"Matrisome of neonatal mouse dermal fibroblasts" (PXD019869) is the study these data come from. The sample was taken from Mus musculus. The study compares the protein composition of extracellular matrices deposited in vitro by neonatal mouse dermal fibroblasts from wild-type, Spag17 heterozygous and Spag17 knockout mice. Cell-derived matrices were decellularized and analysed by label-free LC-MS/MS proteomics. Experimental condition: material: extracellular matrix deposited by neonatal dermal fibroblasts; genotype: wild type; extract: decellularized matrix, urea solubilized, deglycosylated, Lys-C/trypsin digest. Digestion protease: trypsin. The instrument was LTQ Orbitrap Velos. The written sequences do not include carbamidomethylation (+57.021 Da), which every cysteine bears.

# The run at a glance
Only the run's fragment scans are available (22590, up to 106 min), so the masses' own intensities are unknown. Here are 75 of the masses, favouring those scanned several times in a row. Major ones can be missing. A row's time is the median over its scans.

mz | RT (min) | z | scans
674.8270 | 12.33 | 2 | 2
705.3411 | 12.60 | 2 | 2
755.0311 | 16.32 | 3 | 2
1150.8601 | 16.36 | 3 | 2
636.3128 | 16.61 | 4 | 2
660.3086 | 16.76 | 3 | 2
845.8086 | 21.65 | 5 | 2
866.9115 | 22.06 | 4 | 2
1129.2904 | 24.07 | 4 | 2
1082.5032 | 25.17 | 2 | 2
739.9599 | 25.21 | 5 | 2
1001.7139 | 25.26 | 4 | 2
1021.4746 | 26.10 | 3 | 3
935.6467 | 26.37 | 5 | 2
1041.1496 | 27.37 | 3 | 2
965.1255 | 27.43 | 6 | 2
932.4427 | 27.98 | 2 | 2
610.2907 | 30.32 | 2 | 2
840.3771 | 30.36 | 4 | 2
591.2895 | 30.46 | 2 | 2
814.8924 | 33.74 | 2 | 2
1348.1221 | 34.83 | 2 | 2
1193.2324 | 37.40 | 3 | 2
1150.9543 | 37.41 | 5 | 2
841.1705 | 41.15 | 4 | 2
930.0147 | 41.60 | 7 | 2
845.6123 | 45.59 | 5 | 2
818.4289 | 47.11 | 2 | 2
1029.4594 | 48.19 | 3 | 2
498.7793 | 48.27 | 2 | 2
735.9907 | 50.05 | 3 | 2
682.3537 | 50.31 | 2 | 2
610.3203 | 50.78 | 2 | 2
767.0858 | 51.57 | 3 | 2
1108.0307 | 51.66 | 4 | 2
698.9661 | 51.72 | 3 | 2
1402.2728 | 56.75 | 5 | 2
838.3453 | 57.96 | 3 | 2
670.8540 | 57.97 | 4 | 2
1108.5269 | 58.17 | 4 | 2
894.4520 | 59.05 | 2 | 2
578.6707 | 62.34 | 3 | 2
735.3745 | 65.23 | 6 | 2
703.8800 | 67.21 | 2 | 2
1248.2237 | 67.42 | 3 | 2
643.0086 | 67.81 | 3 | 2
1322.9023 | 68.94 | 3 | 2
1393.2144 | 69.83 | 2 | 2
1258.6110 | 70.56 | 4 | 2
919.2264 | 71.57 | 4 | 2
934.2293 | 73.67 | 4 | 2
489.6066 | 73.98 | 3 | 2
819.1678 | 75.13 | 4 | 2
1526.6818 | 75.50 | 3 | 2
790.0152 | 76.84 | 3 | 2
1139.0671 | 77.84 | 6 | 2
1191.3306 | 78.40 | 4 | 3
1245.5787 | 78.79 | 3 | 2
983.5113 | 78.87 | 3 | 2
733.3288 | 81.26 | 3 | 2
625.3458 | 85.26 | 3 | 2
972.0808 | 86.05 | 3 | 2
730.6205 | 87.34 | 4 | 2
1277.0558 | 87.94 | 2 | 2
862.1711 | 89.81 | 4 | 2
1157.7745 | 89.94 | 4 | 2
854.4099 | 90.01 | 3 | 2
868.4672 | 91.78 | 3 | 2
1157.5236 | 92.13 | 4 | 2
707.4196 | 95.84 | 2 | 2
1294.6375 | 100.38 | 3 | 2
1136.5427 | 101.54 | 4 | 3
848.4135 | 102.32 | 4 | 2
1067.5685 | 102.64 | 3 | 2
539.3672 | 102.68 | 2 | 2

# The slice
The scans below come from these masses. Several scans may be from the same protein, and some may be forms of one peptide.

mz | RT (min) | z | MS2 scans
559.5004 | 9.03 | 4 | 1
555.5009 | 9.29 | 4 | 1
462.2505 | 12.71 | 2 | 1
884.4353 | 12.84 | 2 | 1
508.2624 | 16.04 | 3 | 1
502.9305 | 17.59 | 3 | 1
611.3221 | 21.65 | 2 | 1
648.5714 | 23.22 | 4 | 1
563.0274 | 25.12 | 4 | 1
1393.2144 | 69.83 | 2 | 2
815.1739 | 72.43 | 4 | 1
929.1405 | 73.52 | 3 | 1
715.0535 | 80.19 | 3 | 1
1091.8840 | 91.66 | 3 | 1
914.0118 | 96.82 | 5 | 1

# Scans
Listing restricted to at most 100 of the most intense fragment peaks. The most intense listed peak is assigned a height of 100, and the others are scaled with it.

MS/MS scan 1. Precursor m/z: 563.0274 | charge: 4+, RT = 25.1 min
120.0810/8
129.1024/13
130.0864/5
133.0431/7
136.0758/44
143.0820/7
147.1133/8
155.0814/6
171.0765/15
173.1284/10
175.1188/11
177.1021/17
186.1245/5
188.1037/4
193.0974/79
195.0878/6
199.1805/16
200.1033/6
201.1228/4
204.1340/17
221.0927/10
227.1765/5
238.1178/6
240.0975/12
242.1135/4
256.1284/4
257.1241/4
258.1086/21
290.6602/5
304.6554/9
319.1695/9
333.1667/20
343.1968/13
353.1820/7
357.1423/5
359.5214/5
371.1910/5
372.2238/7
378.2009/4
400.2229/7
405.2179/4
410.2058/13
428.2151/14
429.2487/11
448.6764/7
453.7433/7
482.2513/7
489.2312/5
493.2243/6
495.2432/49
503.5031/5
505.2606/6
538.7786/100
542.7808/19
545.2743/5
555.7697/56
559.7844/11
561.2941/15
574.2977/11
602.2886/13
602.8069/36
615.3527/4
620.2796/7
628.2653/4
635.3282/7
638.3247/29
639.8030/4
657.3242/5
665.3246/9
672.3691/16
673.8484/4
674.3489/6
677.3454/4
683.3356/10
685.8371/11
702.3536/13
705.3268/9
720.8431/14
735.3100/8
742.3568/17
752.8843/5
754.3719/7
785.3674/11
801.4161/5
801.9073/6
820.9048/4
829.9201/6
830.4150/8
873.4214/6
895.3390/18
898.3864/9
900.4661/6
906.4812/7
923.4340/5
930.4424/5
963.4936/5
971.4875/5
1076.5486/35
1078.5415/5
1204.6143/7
Plausible peptides:
- GYP[Oxidation]GSIGPTGAAGAP[Oxidation]GPHGSVGPAGK [0.70]
From: Collagen alpha-2(I) chain (Col1a2, Q01149), if the peptide is right
Peak assignments:
y1	147.11
y2	204.13
y4	372.22
y5	429.25
y7	615.35
y8	672.37
y9++	405.22
y10	906.48
y10++	453.74
y11	963.49
y11++	482.25
y12	1076.55
y12++	538.78
y12+++	359.52
y13++	574.30
y14	1204.61
y14++	602.81
y15++	638.32
y16++	673.85
y17++	702.35
y18++	752.88
y19++	801.42
y20++	829.92
b2	221.09
y1-H2O	129.10
y1-NH3	130.09
y2-H2O	186.12
y16-NH3++	665.32
y20-H2O++	820.90
b22-H2O++	930.44
a2	193.10
internal AA	143.08
internal GP	155.08
internal P[Oxidation]G	171.08
internal SI-CO	173.13
internal HG	195.09
internal GAA	200.10
internal SI	201.12
internal GPT-H2O	238.12
internal P[Oxidation]GS-H2O	240.10
internal GAP[Oxidation]	242.11
internal GPT	256.13
internal GAAG	257.12
internal P[Oxidation]GS	258.11
internal P[Oxidation]GSI	371.19
internal P[Oxidation]GSIG	428.22
imm Y	136.08
y16++ isotope	674.35
y20++ isotope	830.42

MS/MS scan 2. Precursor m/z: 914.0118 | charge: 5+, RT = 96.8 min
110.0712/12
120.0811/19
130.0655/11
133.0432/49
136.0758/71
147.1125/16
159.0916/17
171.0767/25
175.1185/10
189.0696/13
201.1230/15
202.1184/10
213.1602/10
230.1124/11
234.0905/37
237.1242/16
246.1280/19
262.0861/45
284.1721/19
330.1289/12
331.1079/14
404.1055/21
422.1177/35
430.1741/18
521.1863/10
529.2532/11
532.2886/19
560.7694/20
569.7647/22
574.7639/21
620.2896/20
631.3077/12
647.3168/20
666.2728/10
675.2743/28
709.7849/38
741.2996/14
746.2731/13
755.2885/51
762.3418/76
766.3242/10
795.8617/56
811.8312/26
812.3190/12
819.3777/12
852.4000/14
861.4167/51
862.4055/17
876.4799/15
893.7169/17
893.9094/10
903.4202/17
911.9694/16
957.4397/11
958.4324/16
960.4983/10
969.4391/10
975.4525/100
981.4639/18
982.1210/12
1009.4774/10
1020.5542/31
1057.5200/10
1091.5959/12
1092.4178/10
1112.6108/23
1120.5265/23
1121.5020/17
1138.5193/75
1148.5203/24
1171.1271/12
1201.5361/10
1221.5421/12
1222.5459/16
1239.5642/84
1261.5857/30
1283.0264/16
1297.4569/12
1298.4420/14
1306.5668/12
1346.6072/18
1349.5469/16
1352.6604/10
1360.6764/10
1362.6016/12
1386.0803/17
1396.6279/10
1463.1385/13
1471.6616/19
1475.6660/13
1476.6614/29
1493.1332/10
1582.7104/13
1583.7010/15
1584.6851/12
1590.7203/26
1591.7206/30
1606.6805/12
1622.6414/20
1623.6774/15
Plausible peptides: unknown

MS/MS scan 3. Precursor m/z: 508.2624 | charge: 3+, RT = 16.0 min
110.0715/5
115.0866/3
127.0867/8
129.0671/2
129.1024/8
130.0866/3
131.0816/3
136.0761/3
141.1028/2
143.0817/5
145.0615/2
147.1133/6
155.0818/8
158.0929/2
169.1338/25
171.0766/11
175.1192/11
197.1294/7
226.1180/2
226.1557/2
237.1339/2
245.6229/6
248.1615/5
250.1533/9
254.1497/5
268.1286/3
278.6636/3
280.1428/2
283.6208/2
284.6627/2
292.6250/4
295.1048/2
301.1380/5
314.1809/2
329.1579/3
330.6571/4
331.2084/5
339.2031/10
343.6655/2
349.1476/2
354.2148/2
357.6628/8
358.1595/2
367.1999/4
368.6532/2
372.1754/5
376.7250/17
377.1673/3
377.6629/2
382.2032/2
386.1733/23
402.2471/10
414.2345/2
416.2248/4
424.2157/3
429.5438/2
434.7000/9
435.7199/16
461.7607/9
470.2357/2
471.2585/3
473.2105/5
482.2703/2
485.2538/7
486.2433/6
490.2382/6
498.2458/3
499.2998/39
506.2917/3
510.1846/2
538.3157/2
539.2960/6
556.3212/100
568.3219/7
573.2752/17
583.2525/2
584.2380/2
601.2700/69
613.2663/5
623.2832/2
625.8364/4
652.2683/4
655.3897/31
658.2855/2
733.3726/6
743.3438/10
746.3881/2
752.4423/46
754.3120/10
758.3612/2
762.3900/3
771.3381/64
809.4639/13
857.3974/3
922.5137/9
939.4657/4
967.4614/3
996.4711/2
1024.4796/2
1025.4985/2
Plausible peptides:
- DGRSGQP[Oxidation]GPVGPAGVR [0.90]
From: Collagen alpha-2(I) chain (Col1a2, Q01149)
Peak assignments:
y1	175.12
y3	331.21
y4	402.25
y5	499.30
y5++	250.15
y6	556.32
y6++	278.66
y7	655.39
y8	752.44
y8++	376.73
y9	809.46
y10	922.51
y10++	461.76
b3	329.16
b5	473.21
b6	601.27
b6++	301.14
b7++	357.66
b8	771.34
b8++	386.17
b9++	434.70
b10	967.46
b11	1024.48
y1-NH3	158.09
y3-NH3	314.18
y5-NH3	482.27
y6-NH3	539.30
b6-NH3	584.24
b6-NH3++	292.63
b7-NH3++	349.15
b8-NH3	754.31
b8-H2O++	377.17
b8-NH3++	377.66
a2	145.06
a6	573.28
a8	743.34
a10	939.47
internal GP-CO	127.09
internal AG	129.07
internal P[Oxidation]G-CO	143.08
internal GP	155.08
internal PV-CO	169.13
internal P[Oxidation]G	171.08
internal PV	197.13
internal GPA	226.12
internal GPV	254.15
internal P[Oxidation]GP	268.13
internal P[Oxidation]GPV	367.20

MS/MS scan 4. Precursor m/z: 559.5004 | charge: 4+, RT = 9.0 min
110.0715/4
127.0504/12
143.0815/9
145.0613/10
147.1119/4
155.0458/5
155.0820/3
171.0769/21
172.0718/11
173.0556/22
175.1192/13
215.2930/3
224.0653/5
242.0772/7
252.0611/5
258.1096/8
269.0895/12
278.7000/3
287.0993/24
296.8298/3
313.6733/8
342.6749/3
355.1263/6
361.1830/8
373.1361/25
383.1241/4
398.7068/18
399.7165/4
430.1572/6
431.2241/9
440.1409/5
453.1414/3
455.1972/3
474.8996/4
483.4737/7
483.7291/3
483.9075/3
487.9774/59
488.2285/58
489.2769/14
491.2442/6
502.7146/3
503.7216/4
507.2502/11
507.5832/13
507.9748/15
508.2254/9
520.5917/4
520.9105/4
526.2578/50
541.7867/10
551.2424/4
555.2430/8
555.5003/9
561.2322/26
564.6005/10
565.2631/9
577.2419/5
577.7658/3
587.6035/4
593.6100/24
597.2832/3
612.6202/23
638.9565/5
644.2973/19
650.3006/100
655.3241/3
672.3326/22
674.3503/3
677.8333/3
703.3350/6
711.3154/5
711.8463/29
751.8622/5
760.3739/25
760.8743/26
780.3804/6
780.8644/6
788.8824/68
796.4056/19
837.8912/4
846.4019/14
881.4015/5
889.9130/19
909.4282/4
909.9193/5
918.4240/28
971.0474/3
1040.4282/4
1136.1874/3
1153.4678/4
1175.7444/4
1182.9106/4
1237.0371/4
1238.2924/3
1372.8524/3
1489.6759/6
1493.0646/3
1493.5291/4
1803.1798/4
Plausible peptides:
- DGNP[Oxidation]GSDGPP[Oxidation]GRDGQP[Oxidation]GHKGER [0.75]
From: Collagen alpha-2(I) chain (Col1a2, Q01149), if the peptide is right
Peak assignments:
y1	175.12
y3	361.18
y4	489.28
y5++	313.67
y7	796.41
y7++	398.71
y9++	491.24
y12++	655.32
y13++	711.85
y13+++	474.90
y14++	760.37
y14+++	507.25
y15++	788.88
y15+++	526.26
y16++	846.40
y16+++	564.60
y17++	889.91
y17+++	593.61
y18++	918.42
y18+++	612.62
y19+++	650.30
y19++++	487.98
b2	173.06
b3	287.10
y13-NH3++	703.34
y14-NH3++	751.86
y16-NH3++	837.89
y17-NH3++	881.40
b2-H2O	155.05
b3-H2O	269.09
b4-NH3	383.12
b5-NH3	440.14
b12-H2O++	561.23
a2	145.06
prec-NH3++++	555.24
internal P[Oxidation]G-CO	143.08
internal GP	155.08
internal P[Oxidation]G	171.08
internal GN	172.07
internal P[Oxidation]GS	258.11
internal P[Oxidation]GSD	373.14
internal P[Oxidation]GSDG	430.16
imm H	110.07
y19++++ isotope	488.23
y14+++ isotope	507.58
y14++ isotope	760.87

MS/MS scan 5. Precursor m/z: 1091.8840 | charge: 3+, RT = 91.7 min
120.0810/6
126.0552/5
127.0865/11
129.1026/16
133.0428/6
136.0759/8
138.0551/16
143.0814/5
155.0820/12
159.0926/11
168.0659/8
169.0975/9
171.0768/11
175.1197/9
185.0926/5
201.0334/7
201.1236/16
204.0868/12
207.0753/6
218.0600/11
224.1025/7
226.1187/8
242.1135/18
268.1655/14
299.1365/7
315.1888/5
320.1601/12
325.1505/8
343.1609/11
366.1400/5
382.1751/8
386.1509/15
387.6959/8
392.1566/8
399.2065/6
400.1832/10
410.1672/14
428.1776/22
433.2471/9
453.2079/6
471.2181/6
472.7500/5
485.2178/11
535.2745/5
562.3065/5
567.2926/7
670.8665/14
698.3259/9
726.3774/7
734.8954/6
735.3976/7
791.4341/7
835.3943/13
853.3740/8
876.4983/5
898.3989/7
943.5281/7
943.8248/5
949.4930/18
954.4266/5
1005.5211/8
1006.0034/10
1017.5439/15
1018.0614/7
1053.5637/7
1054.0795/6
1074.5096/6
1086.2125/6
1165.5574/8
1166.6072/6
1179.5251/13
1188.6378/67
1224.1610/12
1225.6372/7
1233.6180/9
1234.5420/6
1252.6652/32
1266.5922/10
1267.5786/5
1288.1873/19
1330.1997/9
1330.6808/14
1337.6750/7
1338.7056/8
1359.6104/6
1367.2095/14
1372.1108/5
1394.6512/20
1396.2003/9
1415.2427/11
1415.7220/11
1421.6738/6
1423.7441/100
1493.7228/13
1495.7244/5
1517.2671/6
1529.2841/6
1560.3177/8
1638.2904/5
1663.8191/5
Plausible peptides:
- GPSGEP[Oxidation]GTAGAP[Oxidation]GTAGPQGLLGAP[Oxidation]GILGLP[Oxidation]GSRGER [0.75]
From: Collagen alpha-2(I) chain (Col1a2, Q01149), if the peptide is right
Peak assignments:
y1	175.12
y7++	387.70
y9++	472.75
y13++	670.87
y15++	734.90
y16++	791.43
y18++	876.50
y21++	1017.54
y25++	1188.64
y26++	1224.16
y27++	1252.67
y28++	1288.19
y29++	1338.71
y30++	1367.21
y31++	1423.74
y34++	1560.32
b2	155.08
b3	242.11
b4	299.14
b5	428.18
b11	898.40
y15-NH3++	726.38
y29-NH3++	1330.20
y31-NH3++	1415.24
b3-H2O	224.10
b5-H2O	410.17
a2	127.09
a5	400.18
prec-NH3+++	1086.21
internal P[Oxidation]G-CO	143.08
internal P[Oxidation]G	171.08
internal PS	185.09
internal PQ	226.12
internal P[Oxidation]GTA	343.16
internal P[Oxidation]GTAGA	471.22
y15++ isotope	735.40

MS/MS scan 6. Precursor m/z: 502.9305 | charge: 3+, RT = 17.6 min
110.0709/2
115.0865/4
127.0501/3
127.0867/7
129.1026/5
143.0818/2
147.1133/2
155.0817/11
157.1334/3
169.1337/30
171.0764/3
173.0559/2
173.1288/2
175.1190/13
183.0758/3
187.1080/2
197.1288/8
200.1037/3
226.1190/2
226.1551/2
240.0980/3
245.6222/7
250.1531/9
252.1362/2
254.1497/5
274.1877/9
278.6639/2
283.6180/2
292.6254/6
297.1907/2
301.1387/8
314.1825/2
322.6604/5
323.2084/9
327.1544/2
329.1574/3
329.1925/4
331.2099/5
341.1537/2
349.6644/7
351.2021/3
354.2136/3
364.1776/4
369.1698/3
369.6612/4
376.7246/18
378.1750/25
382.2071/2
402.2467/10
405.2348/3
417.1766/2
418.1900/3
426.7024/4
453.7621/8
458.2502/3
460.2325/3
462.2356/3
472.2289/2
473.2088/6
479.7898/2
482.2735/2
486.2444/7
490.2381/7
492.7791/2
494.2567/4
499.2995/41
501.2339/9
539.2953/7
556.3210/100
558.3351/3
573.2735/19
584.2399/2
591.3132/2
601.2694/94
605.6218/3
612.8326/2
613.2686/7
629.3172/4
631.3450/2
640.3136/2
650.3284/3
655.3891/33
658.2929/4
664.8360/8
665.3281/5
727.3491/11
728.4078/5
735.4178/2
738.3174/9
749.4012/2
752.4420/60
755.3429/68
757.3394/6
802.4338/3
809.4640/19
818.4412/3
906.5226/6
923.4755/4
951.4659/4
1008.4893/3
Compared with scan 3, the neutral mass is about 16.00 Da lighter. Shared peaks include scan 3's y5, y5++, y6, y6++, y7, y8, y8++ and y9. Moved by the same mass, divided by the ion's charge: scan 3's b7++ to 349.66, b8 to 755.34, b8++ to 378.18, b9++ to 426.70, b10 to 951.47.
Plausible peptides:
- DGRSGQPGPVGPAGVR [0.99]
From: Collagen alpha-2(I) chain (Col1a2, Q01149)
Peak assignments:
y1	175.12
y2	274.19
y3	331.21
y4	402.25
y5	499.30
y5++	250.15
y6	556.32
y6++	278.66
y7	655.39
y8	752.44
y8++	376.72
y9	809.46
y9++	405.23
y10	906.52
y10++	453.76
b2	173.06
b3	329.16
b5	473.21
b6	601.27
b6++	301.14
b7++	349.66
b8	755.34
b8++	378.18
b9++	426.70
b10	951.47
b11	1008.49
y3-NH3	314.18
y5-NH3	482.27
y6-NH3	539.30
y8-NH3	735.42
b6-NH3	584.24
b6-NH3++	292.63
b7-NH3++	341.15
b8-NH3	738.32
b8-H2O++	369.17
b8-NH3++	369.66
b9-NH3++	418.19
a6	573.27
a8	727.35
a10	923.48
internal PG-CO	127.09
internal PG	155.08
internal PV-CO	169.13
internal PV	197.13
internal QP	226.12
internal PGP	252.14
internal GPV	254.15
internal PGPV	351.20

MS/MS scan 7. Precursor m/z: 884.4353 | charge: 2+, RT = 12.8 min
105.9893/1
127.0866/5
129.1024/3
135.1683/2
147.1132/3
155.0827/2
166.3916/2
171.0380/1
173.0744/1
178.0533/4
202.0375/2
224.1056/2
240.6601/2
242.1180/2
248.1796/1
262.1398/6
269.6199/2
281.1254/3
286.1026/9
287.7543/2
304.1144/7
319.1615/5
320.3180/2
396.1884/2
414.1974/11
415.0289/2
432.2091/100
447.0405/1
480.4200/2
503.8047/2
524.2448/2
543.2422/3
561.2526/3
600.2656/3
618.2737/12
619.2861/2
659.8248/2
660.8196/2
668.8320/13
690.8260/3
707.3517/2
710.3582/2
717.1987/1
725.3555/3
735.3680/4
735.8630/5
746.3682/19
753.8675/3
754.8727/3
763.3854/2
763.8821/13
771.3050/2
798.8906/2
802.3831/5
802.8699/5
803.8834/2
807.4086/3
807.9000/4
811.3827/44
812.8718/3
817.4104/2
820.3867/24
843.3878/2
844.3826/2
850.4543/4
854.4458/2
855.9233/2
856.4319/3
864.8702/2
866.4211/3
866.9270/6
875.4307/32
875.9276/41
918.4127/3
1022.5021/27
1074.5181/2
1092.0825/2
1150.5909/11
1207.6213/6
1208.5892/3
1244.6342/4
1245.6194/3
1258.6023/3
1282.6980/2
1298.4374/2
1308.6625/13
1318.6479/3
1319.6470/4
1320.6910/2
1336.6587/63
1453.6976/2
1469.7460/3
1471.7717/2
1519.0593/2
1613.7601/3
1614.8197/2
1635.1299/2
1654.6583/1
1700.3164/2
Plausible peptides:
- GPSGPQGIRGDKGEP[Oxidation]GDK [0.90]
From: Collagen alpha-2(I) chain (Col1a2, Q01149)
Peak assignments:
y1	147.11
y2	262.14
y3	319.16
y4	432.21
y5	561.25
y6	618.27
y7	746.37
y9	918.41
y10	1074.52
y12	1244.63
y14	1469.75
y14++	735.37
y15++	763.88
y16++	807.41
y17++	855.92
b2	155.08
b3	242.12
b5	396.19
b6	524.24
b9	850.45
b11	1022.50
b12	1150.59
b13	1207.62
b14	1336.66
b14++	668.83
b15++	725.36
b16++	753.87
b17++	811.38
y1-H2O	129.10
y4-H2O	414.20
y5-H2O	543.24
y6-H2O	600.27
y8-H2O	843.39
y15-H2O++	754.87
y16-NH3++	798.89
b3-H2O	224.11
b4-H2O	281.13
b14-H2O	1318.65
b14-NH3	1319.65
b14-H2O++	659.82
b17-H2O++	802.38
b17-NH3++	802.87
a2	127.09
a14	1308.66
prec-H2O++	875.43
prec-NH3++	875.93
internal P[Oxidation]GD	286.10
y14++ isotope	735.86
y17++ isotope	856.43

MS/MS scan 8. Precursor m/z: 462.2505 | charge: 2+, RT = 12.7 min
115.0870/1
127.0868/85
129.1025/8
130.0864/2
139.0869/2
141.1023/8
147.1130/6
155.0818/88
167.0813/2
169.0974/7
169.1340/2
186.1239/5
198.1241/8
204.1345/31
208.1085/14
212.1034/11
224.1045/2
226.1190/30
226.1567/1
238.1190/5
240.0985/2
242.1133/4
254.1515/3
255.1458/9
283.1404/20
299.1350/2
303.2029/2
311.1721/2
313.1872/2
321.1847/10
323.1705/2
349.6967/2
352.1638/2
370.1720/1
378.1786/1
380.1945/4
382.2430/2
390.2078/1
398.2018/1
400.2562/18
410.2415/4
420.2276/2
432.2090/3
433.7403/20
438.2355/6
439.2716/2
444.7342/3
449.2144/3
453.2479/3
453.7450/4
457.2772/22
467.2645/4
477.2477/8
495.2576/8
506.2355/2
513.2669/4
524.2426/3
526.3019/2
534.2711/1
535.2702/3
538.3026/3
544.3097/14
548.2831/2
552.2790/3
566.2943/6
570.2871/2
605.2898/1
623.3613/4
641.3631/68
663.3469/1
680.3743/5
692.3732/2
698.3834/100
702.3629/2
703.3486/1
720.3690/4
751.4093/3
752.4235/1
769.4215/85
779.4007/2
Plausible peptides:
- GPAGPSGPVGK [0.99]
From: Collagen alpha-2(I) chain (Col1a2, Q01149)
Peak assignments:
y1	147.11
y2	204.13
y3	303.20
y4	400.26
y5	457.28
y6	544.31
y7	641.36
y7++	321.18
y8	698.38
y8++	349.70
y9	769.42
y10++	433.74
b2	155.08
b3	226.12
b4	283.14
b5	380.19
b7	524.24
b9	720.37
y1-H2O	129.10
y1-NH3	130.09
y2-H2O	186.12
y4-H2O	382.24
y6-H2O	526.30
y8-H2O	680.37
y9-H2O	751.41
b3-H2O	208.11
b6-H2O	449.21
b7-H2O	506.24
b9-H2O	702.36
a2	127.09
a3	198.12
a4	255.15
a9	692.37
prec-H2O++	453.25
internal PA-CO	141.10
internal PA	169.10
internal GPS-H2O	224.10
internal GPS	242.11
internal GPV	254.15
internal GPSG	299.14
internal GPVG	311.17
internal PAGP	323.17
internal PSGPV	438.24
internal PSGPVG	495.26

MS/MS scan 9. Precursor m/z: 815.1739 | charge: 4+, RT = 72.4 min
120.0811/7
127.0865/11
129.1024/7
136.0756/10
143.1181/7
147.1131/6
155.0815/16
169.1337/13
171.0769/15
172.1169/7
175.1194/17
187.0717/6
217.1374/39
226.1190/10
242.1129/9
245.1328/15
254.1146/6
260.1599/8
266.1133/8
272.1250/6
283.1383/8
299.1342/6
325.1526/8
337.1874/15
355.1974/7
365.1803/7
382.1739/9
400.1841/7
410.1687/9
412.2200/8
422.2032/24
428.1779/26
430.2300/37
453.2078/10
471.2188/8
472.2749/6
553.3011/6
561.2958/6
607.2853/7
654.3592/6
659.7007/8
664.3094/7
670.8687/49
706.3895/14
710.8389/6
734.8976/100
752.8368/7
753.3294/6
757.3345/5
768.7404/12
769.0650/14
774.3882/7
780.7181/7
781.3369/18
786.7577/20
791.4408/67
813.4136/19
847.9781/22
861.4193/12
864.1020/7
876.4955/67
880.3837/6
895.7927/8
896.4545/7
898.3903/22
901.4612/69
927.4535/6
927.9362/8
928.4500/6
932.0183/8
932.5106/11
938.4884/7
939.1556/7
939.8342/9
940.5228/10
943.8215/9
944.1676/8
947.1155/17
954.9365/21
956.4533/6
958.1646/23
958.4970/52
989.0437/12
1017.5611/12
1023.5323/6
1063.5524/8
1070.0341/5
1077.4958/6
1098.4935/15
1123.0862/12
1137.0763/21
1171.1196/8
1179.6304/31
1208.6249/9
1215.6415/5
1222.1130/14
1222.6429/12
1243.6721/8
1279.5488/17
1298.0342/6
Plausible peptides:
- GPSGEP[Oxidation]GTAGAPGTAGPQGLLGAP[Oxidation]GILGLP[Oxidation]GSRGER [0.35]
From: Collagen alpha-2(I) chain (Col1a2, Q01149), if the peptide is right
Peak assignments:
y1	175.12
y7	774.39
y13++	670.87
y14++	706.39
y15++	734.90
y16++	791.44
y17++	847.98
y18++	876.50
y19++	940.52
y20++	989.04
y20+++	659.70
y21++	1017.56
y31+++	944.17
b2	155.08
b3	242.11
b4	299.13
b5	428.18
b11	898.39
y19-NH3++	932.02
b5-H2O	410.17
b11-H2O	880.38
a2	127.09
a5	400.18
internal GAP	226.12
internal P[Oxidation]GT-H2O	254.11
internal P[Oxidation]GT	272.13
internal GPQ	283.14
internal LGAP[Oxidation]	355.20
internal P[Oxidation]GTAGA	471.22

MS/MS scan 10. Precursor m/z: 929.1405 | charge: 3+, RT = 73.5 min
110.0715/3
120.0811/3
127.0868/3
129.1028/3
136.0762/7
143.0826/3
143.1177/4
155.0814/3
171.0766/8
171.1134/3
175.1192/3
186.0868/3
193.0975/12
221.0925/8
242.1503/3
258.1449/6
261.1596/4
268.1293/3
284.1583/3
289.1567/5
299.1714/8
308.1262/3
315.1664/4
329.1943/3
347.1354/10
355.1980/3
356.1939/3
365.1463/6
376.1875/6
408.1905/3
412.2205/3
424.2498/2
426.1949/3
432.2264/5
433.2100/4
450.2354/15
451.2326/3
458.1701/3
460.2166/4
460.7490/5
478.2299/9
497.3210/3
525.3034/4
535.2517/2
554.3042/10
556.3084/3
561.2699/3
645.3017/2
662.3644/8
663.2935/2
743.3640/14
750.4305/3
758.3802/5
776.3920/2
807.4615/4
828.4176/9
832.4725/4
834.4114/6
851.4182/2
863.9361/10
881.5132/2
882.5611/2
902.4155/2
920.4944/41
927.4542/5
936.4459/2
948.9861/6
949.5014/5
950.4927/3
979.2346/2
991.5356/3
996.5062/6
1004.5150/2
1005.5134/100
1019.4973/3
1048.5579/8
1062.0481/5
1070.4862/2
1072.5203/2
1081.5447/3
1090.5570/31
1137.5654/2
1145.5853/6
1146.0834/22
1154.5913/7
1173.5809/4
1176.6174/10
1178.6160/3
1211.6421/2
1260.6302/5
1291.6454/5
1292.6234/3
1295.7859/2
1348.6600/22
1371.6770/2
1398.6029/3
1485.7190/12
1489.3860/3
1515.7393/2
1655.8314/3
Plausible peptides:
- GYSGLQGLP[Oxidation]GLAGLHGDQGAP[Oxidation]GPVGPAGPR [0.75]
From: Collagen alpha-2(I) chain (Col1a2, Q01149), if the peptide is right
Peak assignments:
y1	175.12
y3	329.19
y6	554.30
y8	750.43
y10	920.49
y10++	460.75
y11	991.54
y12	1048.56
y13	1176.62
y14	1291.65
y15	1348.66
y16	1485.72
y16++	743.36
y18	1655.83
y18++	828.42
y19++	863.94
y21++	948.99
y22++	1005.51
y23++	1062.05
y24++	1090.56
y25++	1154.59
b2	221.09
b3	308.13
b4	365.15
b5	478.23
b8	776.39
y22-H2O++	996.51
y24-H2O++	1081.54
y25-H2O++	1145.59
y25-NH3++	1146.08
b4-H2O	347.14
b5-H2O	460.22
b7-H2O	645.30
b8-H2O	758.38
a2	193.10
a5	450.24
internal GP-CO	127.09
internal P[Oxidation]G-CO	143.08
internal GL-CO	143.12
internal GP	155.08
internal P[Oxidation]G	171.08
internal GL	171.11
internal QG	186.09
internal LQ	242.15
internal SGL	258.14
internal P[Oxidation]GP	268.13
internal GLP[Oxidation]	284.16
internal GLQ	299.17
internal P[Oxidation]GLA	355.20
internal GLQG	356.19
internal QGLP[Oxidation]	412.22
internal P[Oxidation]GLAGL	525.30
imm H	110.07
imm Y	136.08

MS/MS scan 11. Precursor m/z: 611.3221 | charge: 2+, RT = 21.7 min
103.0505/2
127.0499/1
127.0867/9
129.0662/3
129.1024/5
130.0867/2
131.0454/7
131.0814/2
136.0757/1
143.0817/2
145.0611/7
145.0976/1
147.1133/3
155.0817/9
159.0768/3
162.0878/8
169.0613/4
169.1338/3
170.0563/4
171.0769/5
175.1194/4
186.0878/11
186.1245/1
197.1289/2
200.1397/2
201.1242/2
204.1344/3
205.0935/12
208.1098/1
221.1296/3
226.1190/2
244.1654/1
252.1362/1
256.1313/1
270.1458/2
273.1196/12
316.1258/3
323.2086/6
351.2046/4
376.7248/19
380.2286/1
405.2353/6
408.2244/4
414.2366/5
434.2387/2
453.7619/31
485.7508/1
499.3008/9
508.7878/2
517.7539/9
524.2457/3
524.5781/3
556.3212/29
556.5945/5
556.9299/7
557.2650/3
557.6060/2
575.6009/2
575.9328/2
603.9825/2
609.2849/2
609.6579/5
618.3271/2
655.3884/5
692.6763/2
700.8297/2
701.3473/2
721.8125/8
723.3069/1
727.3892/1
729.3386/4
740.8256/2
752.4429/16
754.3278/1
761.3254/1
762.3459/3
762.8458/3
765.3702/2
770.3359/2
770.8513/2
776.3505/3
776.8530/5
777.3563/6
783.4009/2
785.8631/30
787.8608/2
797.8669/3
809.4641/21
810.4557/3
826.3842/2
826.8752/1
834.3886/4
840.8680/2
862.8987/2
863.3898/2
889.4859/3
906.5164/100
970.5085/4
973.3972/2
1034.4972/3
Against scan 6, this peptide measures about 285.14 Da lighter. Shared peaks include that scan's y6, y7, y8, y8++, y9, y9++, y10 and y10++. Moved by the same mass: scan 6's b6 to 316.13 (b3 here).
Plausible peptides:
- [Carbamyl]-SGQPGPVGPAGVR [0.85]
From: Collagen alpha-2(I) chain (Col1a2, Q01149)
Peak assignments:
y1	175.12
y5	499.30
y6	556.32
y7	655.39
y8	752.44
y8++	376.72
y9	809.46
y9++	405.24
y10	906.52
y10++	453.76
b1	131.05
b3	316.13
y10-NH3	889.49
b2-H2O	170.06
a1	103.05
internal PG-CO	127.09
internal AG	129.07
internal PG	155.08
internal PV-CO	169.13
internal GQ	186.09
internal PV	197.13
internal QP	226.12
internal PGP	252.14
internal PGPV	351.20
internal PGPVG	408.22

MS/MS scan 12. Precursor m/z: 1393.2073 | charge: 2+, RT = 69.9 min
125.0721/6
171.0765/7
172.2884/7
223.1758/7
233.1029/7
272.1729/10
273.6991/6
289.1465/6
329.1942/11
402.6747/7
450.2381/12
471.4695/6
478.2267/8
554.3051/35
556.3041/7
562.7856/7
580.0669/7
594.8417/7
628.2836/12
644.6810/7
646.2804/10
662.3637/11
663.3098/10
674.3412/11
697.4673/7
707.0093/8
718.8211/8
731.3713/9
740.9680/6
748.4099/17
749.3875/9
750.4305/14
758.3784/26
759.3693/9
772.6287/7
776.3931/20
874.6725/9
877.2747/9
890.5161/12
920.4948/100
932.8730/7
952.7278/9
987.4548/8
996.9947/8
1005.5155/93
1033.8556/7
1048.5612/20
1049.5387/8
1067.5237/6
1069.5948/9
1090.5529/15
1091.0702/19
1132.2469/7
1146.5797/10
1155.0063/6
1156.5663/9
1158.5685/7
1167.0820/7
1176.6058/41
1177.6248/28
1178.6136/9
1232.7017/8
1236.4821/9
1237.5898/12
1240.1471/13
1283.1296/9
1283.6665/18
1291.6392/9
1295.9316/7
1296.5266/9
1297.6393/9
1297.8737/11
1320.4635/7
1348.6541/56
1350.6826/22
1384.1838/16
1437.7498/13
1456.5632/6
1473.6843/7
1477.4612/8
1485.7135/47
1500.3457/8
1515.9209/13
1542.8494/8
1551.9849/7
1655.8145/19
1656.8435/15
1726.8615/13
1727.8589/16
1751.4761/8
Plausible peptides:
- GYSGLQGLP[Oxidation]GLAGLHGDQGAP[Oxidation]GPVGPAGPR [0.70]
From: Collagen alpha-2(I) chain (Col1a2, Q01149), if the peptide is right
Peak assignments:
y2	272.17
y3	329.19
y6	554.31
y8	750.43
y10	920.49
y12	1048.56
y13	1176.61
y14	1291.64
y15	1348.65
y16	1485.71
y18	1655.81
y19	1726.86
y22++	1005.52
y24++	1090.55
b5	478.23
b7	663.31
b8	776.39
b15	1437.75
y22-NH3++	996.99
b7-NH3	646.28
b8-H2O	758.38
b8-NH3	759.37
b14-NH3	1283.67
b29-NH3++	1297.64
a5	450.24
prec-H2O++	1384.18
internal P[Oxidation]G	171.08
y19 isotope	1727.86

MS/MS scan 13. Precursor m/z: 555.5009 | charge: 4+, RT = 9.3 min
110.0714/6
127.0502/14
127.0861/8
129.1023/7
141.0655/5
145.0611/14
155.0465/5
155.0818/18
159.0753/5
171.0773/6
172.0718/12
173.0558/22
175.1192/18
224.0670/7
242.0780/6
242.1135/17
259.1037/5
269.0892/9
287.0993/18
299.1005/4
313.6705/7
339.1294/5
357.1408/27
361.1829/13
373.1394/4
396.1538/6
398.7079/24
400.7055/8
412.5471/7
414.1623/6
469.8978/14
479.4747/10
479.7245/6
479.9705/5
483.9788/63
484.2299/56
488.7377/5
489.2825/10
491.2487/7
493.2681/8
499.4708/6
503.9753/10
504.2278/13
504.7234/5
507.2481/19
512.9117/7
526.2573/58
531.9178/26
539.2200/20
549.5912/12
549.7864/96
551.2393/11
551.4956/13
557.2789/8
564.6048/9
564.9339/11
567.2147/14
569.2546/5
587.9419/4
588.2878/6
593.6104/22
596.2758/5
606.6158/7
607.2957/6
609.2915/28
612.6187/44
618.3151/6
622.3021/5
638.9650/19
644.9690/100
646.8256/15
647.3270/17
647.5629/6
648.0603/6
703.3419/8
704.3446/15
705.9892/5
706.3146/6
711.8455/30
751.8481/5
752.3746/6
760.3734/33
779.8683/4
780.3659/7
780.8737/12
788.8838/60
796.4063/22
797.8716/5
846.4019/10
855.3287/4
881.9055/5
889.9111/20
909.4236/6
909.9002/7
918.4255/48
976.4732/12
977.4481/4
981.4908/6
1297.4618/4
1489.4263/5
Plausible peptides:
- DGNPGSDGPP[Oxidation]GRDGQP[Oxidation]GHKGER [0.70]
From: Collagen alpha-2(I) chain (Col1a2, Q01149), if the peptide is right
Peak assignments:
y1	175.12
y3	361.18
y4	489.28
y5++	313.67
y7	796.41
y7++	398.71
y9	981.49
y9++	491.25
y13++	711.85
y14++	760.37
y14+++	507.25
y15++	788.88
y15+++	526.26
y16++	846.40
y16+++	564.60
y17++	889.91
y17+++	593.61
y18++	918.43
y18+++	612.62
y19+++	644.97
y19++++	483.98
b2	173.06
b3	287.10
y15-NH3++	780.37
y18-H2O++	909.42
b2-H2O	155.05
b3-H2O	269.09
a2	145.06
a3	259.10
prec-NH3++++	551.24
internal PG-CO	127.09
internal PG	155.08
internal P[Oxidation]G	171.08
internal GN	172.07
internal QP[Oxidation]	242.11
internal PGSD	357.14
internal DGQP[Oxidation]	414.16
internal PP[Oxidation]GRDG	596.28
imm H	110.07
y19++++ isotope	484.23
y16+++ isotope	564.93
y15-NH3++ isotope	780.87

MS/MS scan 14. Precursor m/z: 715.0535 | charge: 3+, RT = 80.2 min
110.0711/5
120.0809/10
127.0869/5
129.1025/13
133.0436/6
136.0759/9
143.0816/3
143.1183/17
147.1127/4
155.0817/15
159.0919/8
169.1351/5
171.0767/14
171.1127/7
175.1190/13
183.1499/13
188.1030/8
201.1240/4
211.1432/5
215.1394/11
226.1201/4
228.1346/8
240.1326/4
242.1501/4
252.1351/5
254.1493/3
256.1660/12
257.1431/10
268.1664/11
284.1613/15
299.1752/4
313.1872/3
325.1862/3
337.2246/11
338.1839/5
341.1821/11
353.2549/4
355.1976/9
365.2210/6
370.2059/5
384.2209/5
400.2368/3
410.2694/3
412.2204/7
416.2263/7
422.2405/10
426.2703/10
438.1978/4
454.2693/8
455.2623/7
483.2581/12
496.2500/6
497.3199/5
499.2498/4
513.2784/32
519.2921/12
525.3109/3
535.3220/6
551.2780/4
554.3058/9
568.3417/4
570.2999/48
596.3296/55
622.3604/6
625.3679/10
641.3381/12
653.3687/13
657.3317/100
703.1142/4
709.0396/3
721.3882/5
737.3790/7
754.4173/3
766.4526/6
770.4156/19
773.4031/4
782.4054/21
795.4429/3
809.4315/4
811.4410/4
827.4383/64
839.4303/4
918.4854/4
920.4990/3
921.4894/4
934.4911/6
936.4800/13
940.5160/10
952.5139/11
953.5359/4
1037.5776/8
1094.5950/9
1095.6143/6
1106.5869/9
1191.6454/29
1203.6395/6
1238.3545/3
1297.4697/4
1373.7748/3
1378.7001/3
Plausible peptides:
- GLP[Oxidation]GIAGALGEPGPLGISGPP[Oxidation]GAR [0.70]
From: Collagen alpha-2(I) chain (Col1a2, Q01149), if the peptide is right
Peak assignments:
y1	175.12
y4	416.23
y5	513.28
y5++	257.14
y6	570.30
y7	657.33
y8	770.42
y9	827.44
y10	940.52
y11	1037.58
y11++	519.29
y12	1094.60
y13	1191.65
y13++	596.33
b2	171.11
b3	284.16
b4	341.18
b5	454.27
b8	653.37
b9	766.45
b11	952.51
b13	1106.59
b14	1203.64
y5-NH3	496.25
y9-H2O	809.43
y21-H2O++	921.49
b11-H2O	934.49
a2	143.12
a3	256.17
a4	313.19
a5	426.27
a8	625.37
internal PG-CO	127.09
internal P[Oxidation]G-CO	143.08
internal PG	155.08
internal P[Oxidation]G	171.08
internal PL-CO	183.15
internal IS	201.12
internal PL	211.14
internal GIA	242.15
internal PGP	252.14
internal GPL	268.17
internal GPLG	325.19
internal P[Oxidation]GIA	355.20
internal PGPL	365.22
internal P[Oxidation]GIAG	412.22
internal PGPLG	422.24
internal P[Oxidation]GIAGA	483.26
internal PGPLGI	535.32

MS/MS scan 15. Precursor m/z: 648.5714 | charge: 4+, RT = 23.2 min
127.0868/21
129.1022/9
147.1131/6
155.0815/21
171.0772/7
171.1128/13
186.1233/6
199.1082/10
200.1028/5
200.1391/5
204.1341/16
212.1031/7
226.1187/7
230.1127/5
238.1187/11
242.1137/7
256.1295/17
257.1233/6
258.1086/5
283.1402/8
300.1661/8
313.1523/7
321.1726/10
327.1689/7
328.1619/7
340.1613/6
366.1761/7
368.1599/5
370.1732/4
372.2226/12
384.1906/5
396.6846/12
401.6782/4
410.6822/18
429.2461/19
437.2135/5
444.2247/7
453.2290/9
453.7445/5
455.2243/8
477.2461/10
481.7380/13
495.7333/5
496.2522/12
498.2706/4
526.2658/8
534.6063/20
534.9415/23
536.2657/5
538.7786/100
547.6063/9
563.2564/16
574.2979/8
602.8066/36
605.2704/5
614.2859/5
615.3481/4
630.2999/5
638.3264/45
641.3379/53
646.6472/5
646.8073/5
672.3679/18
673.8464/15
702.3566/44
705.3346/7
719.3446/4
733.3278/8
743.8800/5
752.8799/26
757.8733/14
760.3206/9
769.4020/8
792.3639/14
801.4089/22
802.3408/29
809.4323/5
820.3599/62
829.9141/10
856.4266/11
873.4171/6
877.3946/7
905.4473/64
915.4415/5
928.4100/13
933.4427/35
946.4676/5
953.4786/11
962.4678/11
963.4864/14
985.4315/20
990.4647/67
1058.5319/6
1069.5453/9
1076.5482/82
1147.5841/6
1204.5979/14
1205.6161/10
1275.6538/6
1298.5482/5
Plausible peptides:
- GERGYP[Oxidation]GSIGPTGAAGAP[Oxidation]GPHGSVGPAGK [0.70]
From: Collagen alpha-2(I) chain (Col1a2, Q01149), if the peptide is right
Peak assignments:
y1	147.11
y2	204.13
y4	372.22
y5	429.25
y7	615.35
y8	672.37
y9	809.43
y10++	453.74
y12	1076.55
y12++	538.78
y13	1147.58
y13++	574.30
y14	1204.60
y14++	602.81
y15	1275.65
y15++	638.33
y16++	673.85
y17++	702.36
y18++	752.88
y19++	801.41
y19+++	534.61
y20++	829.91
b5	563.26
b7	733.33
b8	820.36
b8++	410.68
b9	933.44
b10	990.46
b10++	495.73
y1-H2O	129.10
y2-H2O	186.12
y11-NH3	946.47
y12-H2O	1058.53
y18-H2O++	743.88
b8-H2O	802.34
b8-H2O++	401.68
b9-H2O	915.44
b13-H2O++	614.29
a7	705.33
a8	792.36
a9	905.45
a10	962.47
internal GP-CO	127.09
internal GP	155.08
internal P[Oxidation]G	171.08
internal IG	171.11
internal PT	199.11
internal GAA	200.10
internal TGA-H2O	212.10
internal GPA	226.12
internal TGA	230.11
internal GPT-H2O	238.12
internal GAP[Oxidation]	242.11
internal GPT	256.13
internal GAAG	257.12
internal P[Oxidation]GS	258.11
internal GPAG	283.14
internal GPTG	313.15
internal PTGA	327.17
internal PTGAAG	455.22
y19+++ isotope	534.94

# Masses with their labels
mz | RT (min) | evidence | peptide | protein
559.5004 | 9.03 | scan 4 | DGNP[Oxidation]GSDGPP[Oxidation]GRDGQP[Oxidation]GHKGER (uncertain) | Col1a2, if the peptide is right
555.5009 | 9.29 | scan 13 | DGNPGSDGPP[Oxidation]GRDGQP[Oxidation]GHKGER (uncertain) | Col1a2, if the peptide is right
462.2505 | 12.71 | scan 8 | GPAGPSGPVGK | Col1a2
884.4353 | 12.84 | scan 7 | GPSGPQGIRGDKGEP[Oxidation]GDK | Col1a2
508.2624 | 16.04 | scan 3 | DGRSGQP[Oxidation]GPVGPAGVR | Col1a2
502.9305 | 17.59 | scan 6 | DGRSGQPGPVGPAGVR | Col1a2
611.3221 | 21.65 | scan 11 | [Carbamyl]-SGQPGPVGPAGVR | Col1a2
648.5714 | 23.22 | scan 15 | GERGYP[Oxidation]GSIGPTGAAGAP[Oxidation]GPHGSVGPAGK (uncertain) | Col1a2, if the peptide is right
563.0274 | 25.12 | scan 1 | GYP[Oxidation]GSIGPTGAAGAP[Oxidation]GPHGSVGPAGK (uncertain) | Col1a2, if the peptide is right
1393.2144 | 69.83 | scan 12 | GYSGLQGLP[Oxidation]GLAGLHGDQGAP[Oxidation]GPVGPAGPR (uncertain) | Col1a2, if the peptide is right
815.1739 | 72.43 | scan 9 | GPSGEP[Oxidation]GTAGAPGTAGPQGLLGAP[Oxidation]GILGLP[Oxidation]GSRGER (only a guess) | Col1a2, if the peptide is right
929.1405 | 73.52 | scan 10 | GYSGLQGLP[Oxidation]GLAGLHGDQGAP[Oxidation]GPVGPAGPR (uncertain) | Col1a2, if the peptide is right
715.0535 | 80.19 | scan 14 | GLP[Oxidation]GIAGALGEPGPLGISGPP[Oxidation]GAR (uncertain) | Col1a2, if the peptide is right
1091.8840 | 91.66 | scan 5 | GPSGEP[Oxidation]GTAGAP[Oxidation]GTAGPQGLLGAP[Oxidation]GILGLP[Oxidation]GSRGER (uncertain) | Col1a2, if the peptide is right
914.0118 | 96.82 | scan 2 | unknown | -

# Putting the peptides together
- Scans 3, 6, 7, 8 and 11: 4 peptides of Collagen alpha-2(I) chain (Col1a2, Q01149). These scans cover residues 1003-1020 and 1060-1086 of its 1372 residues. Scans 1, 4, 5, 9, 10, 12, 13, 14 and 15 may belong here too.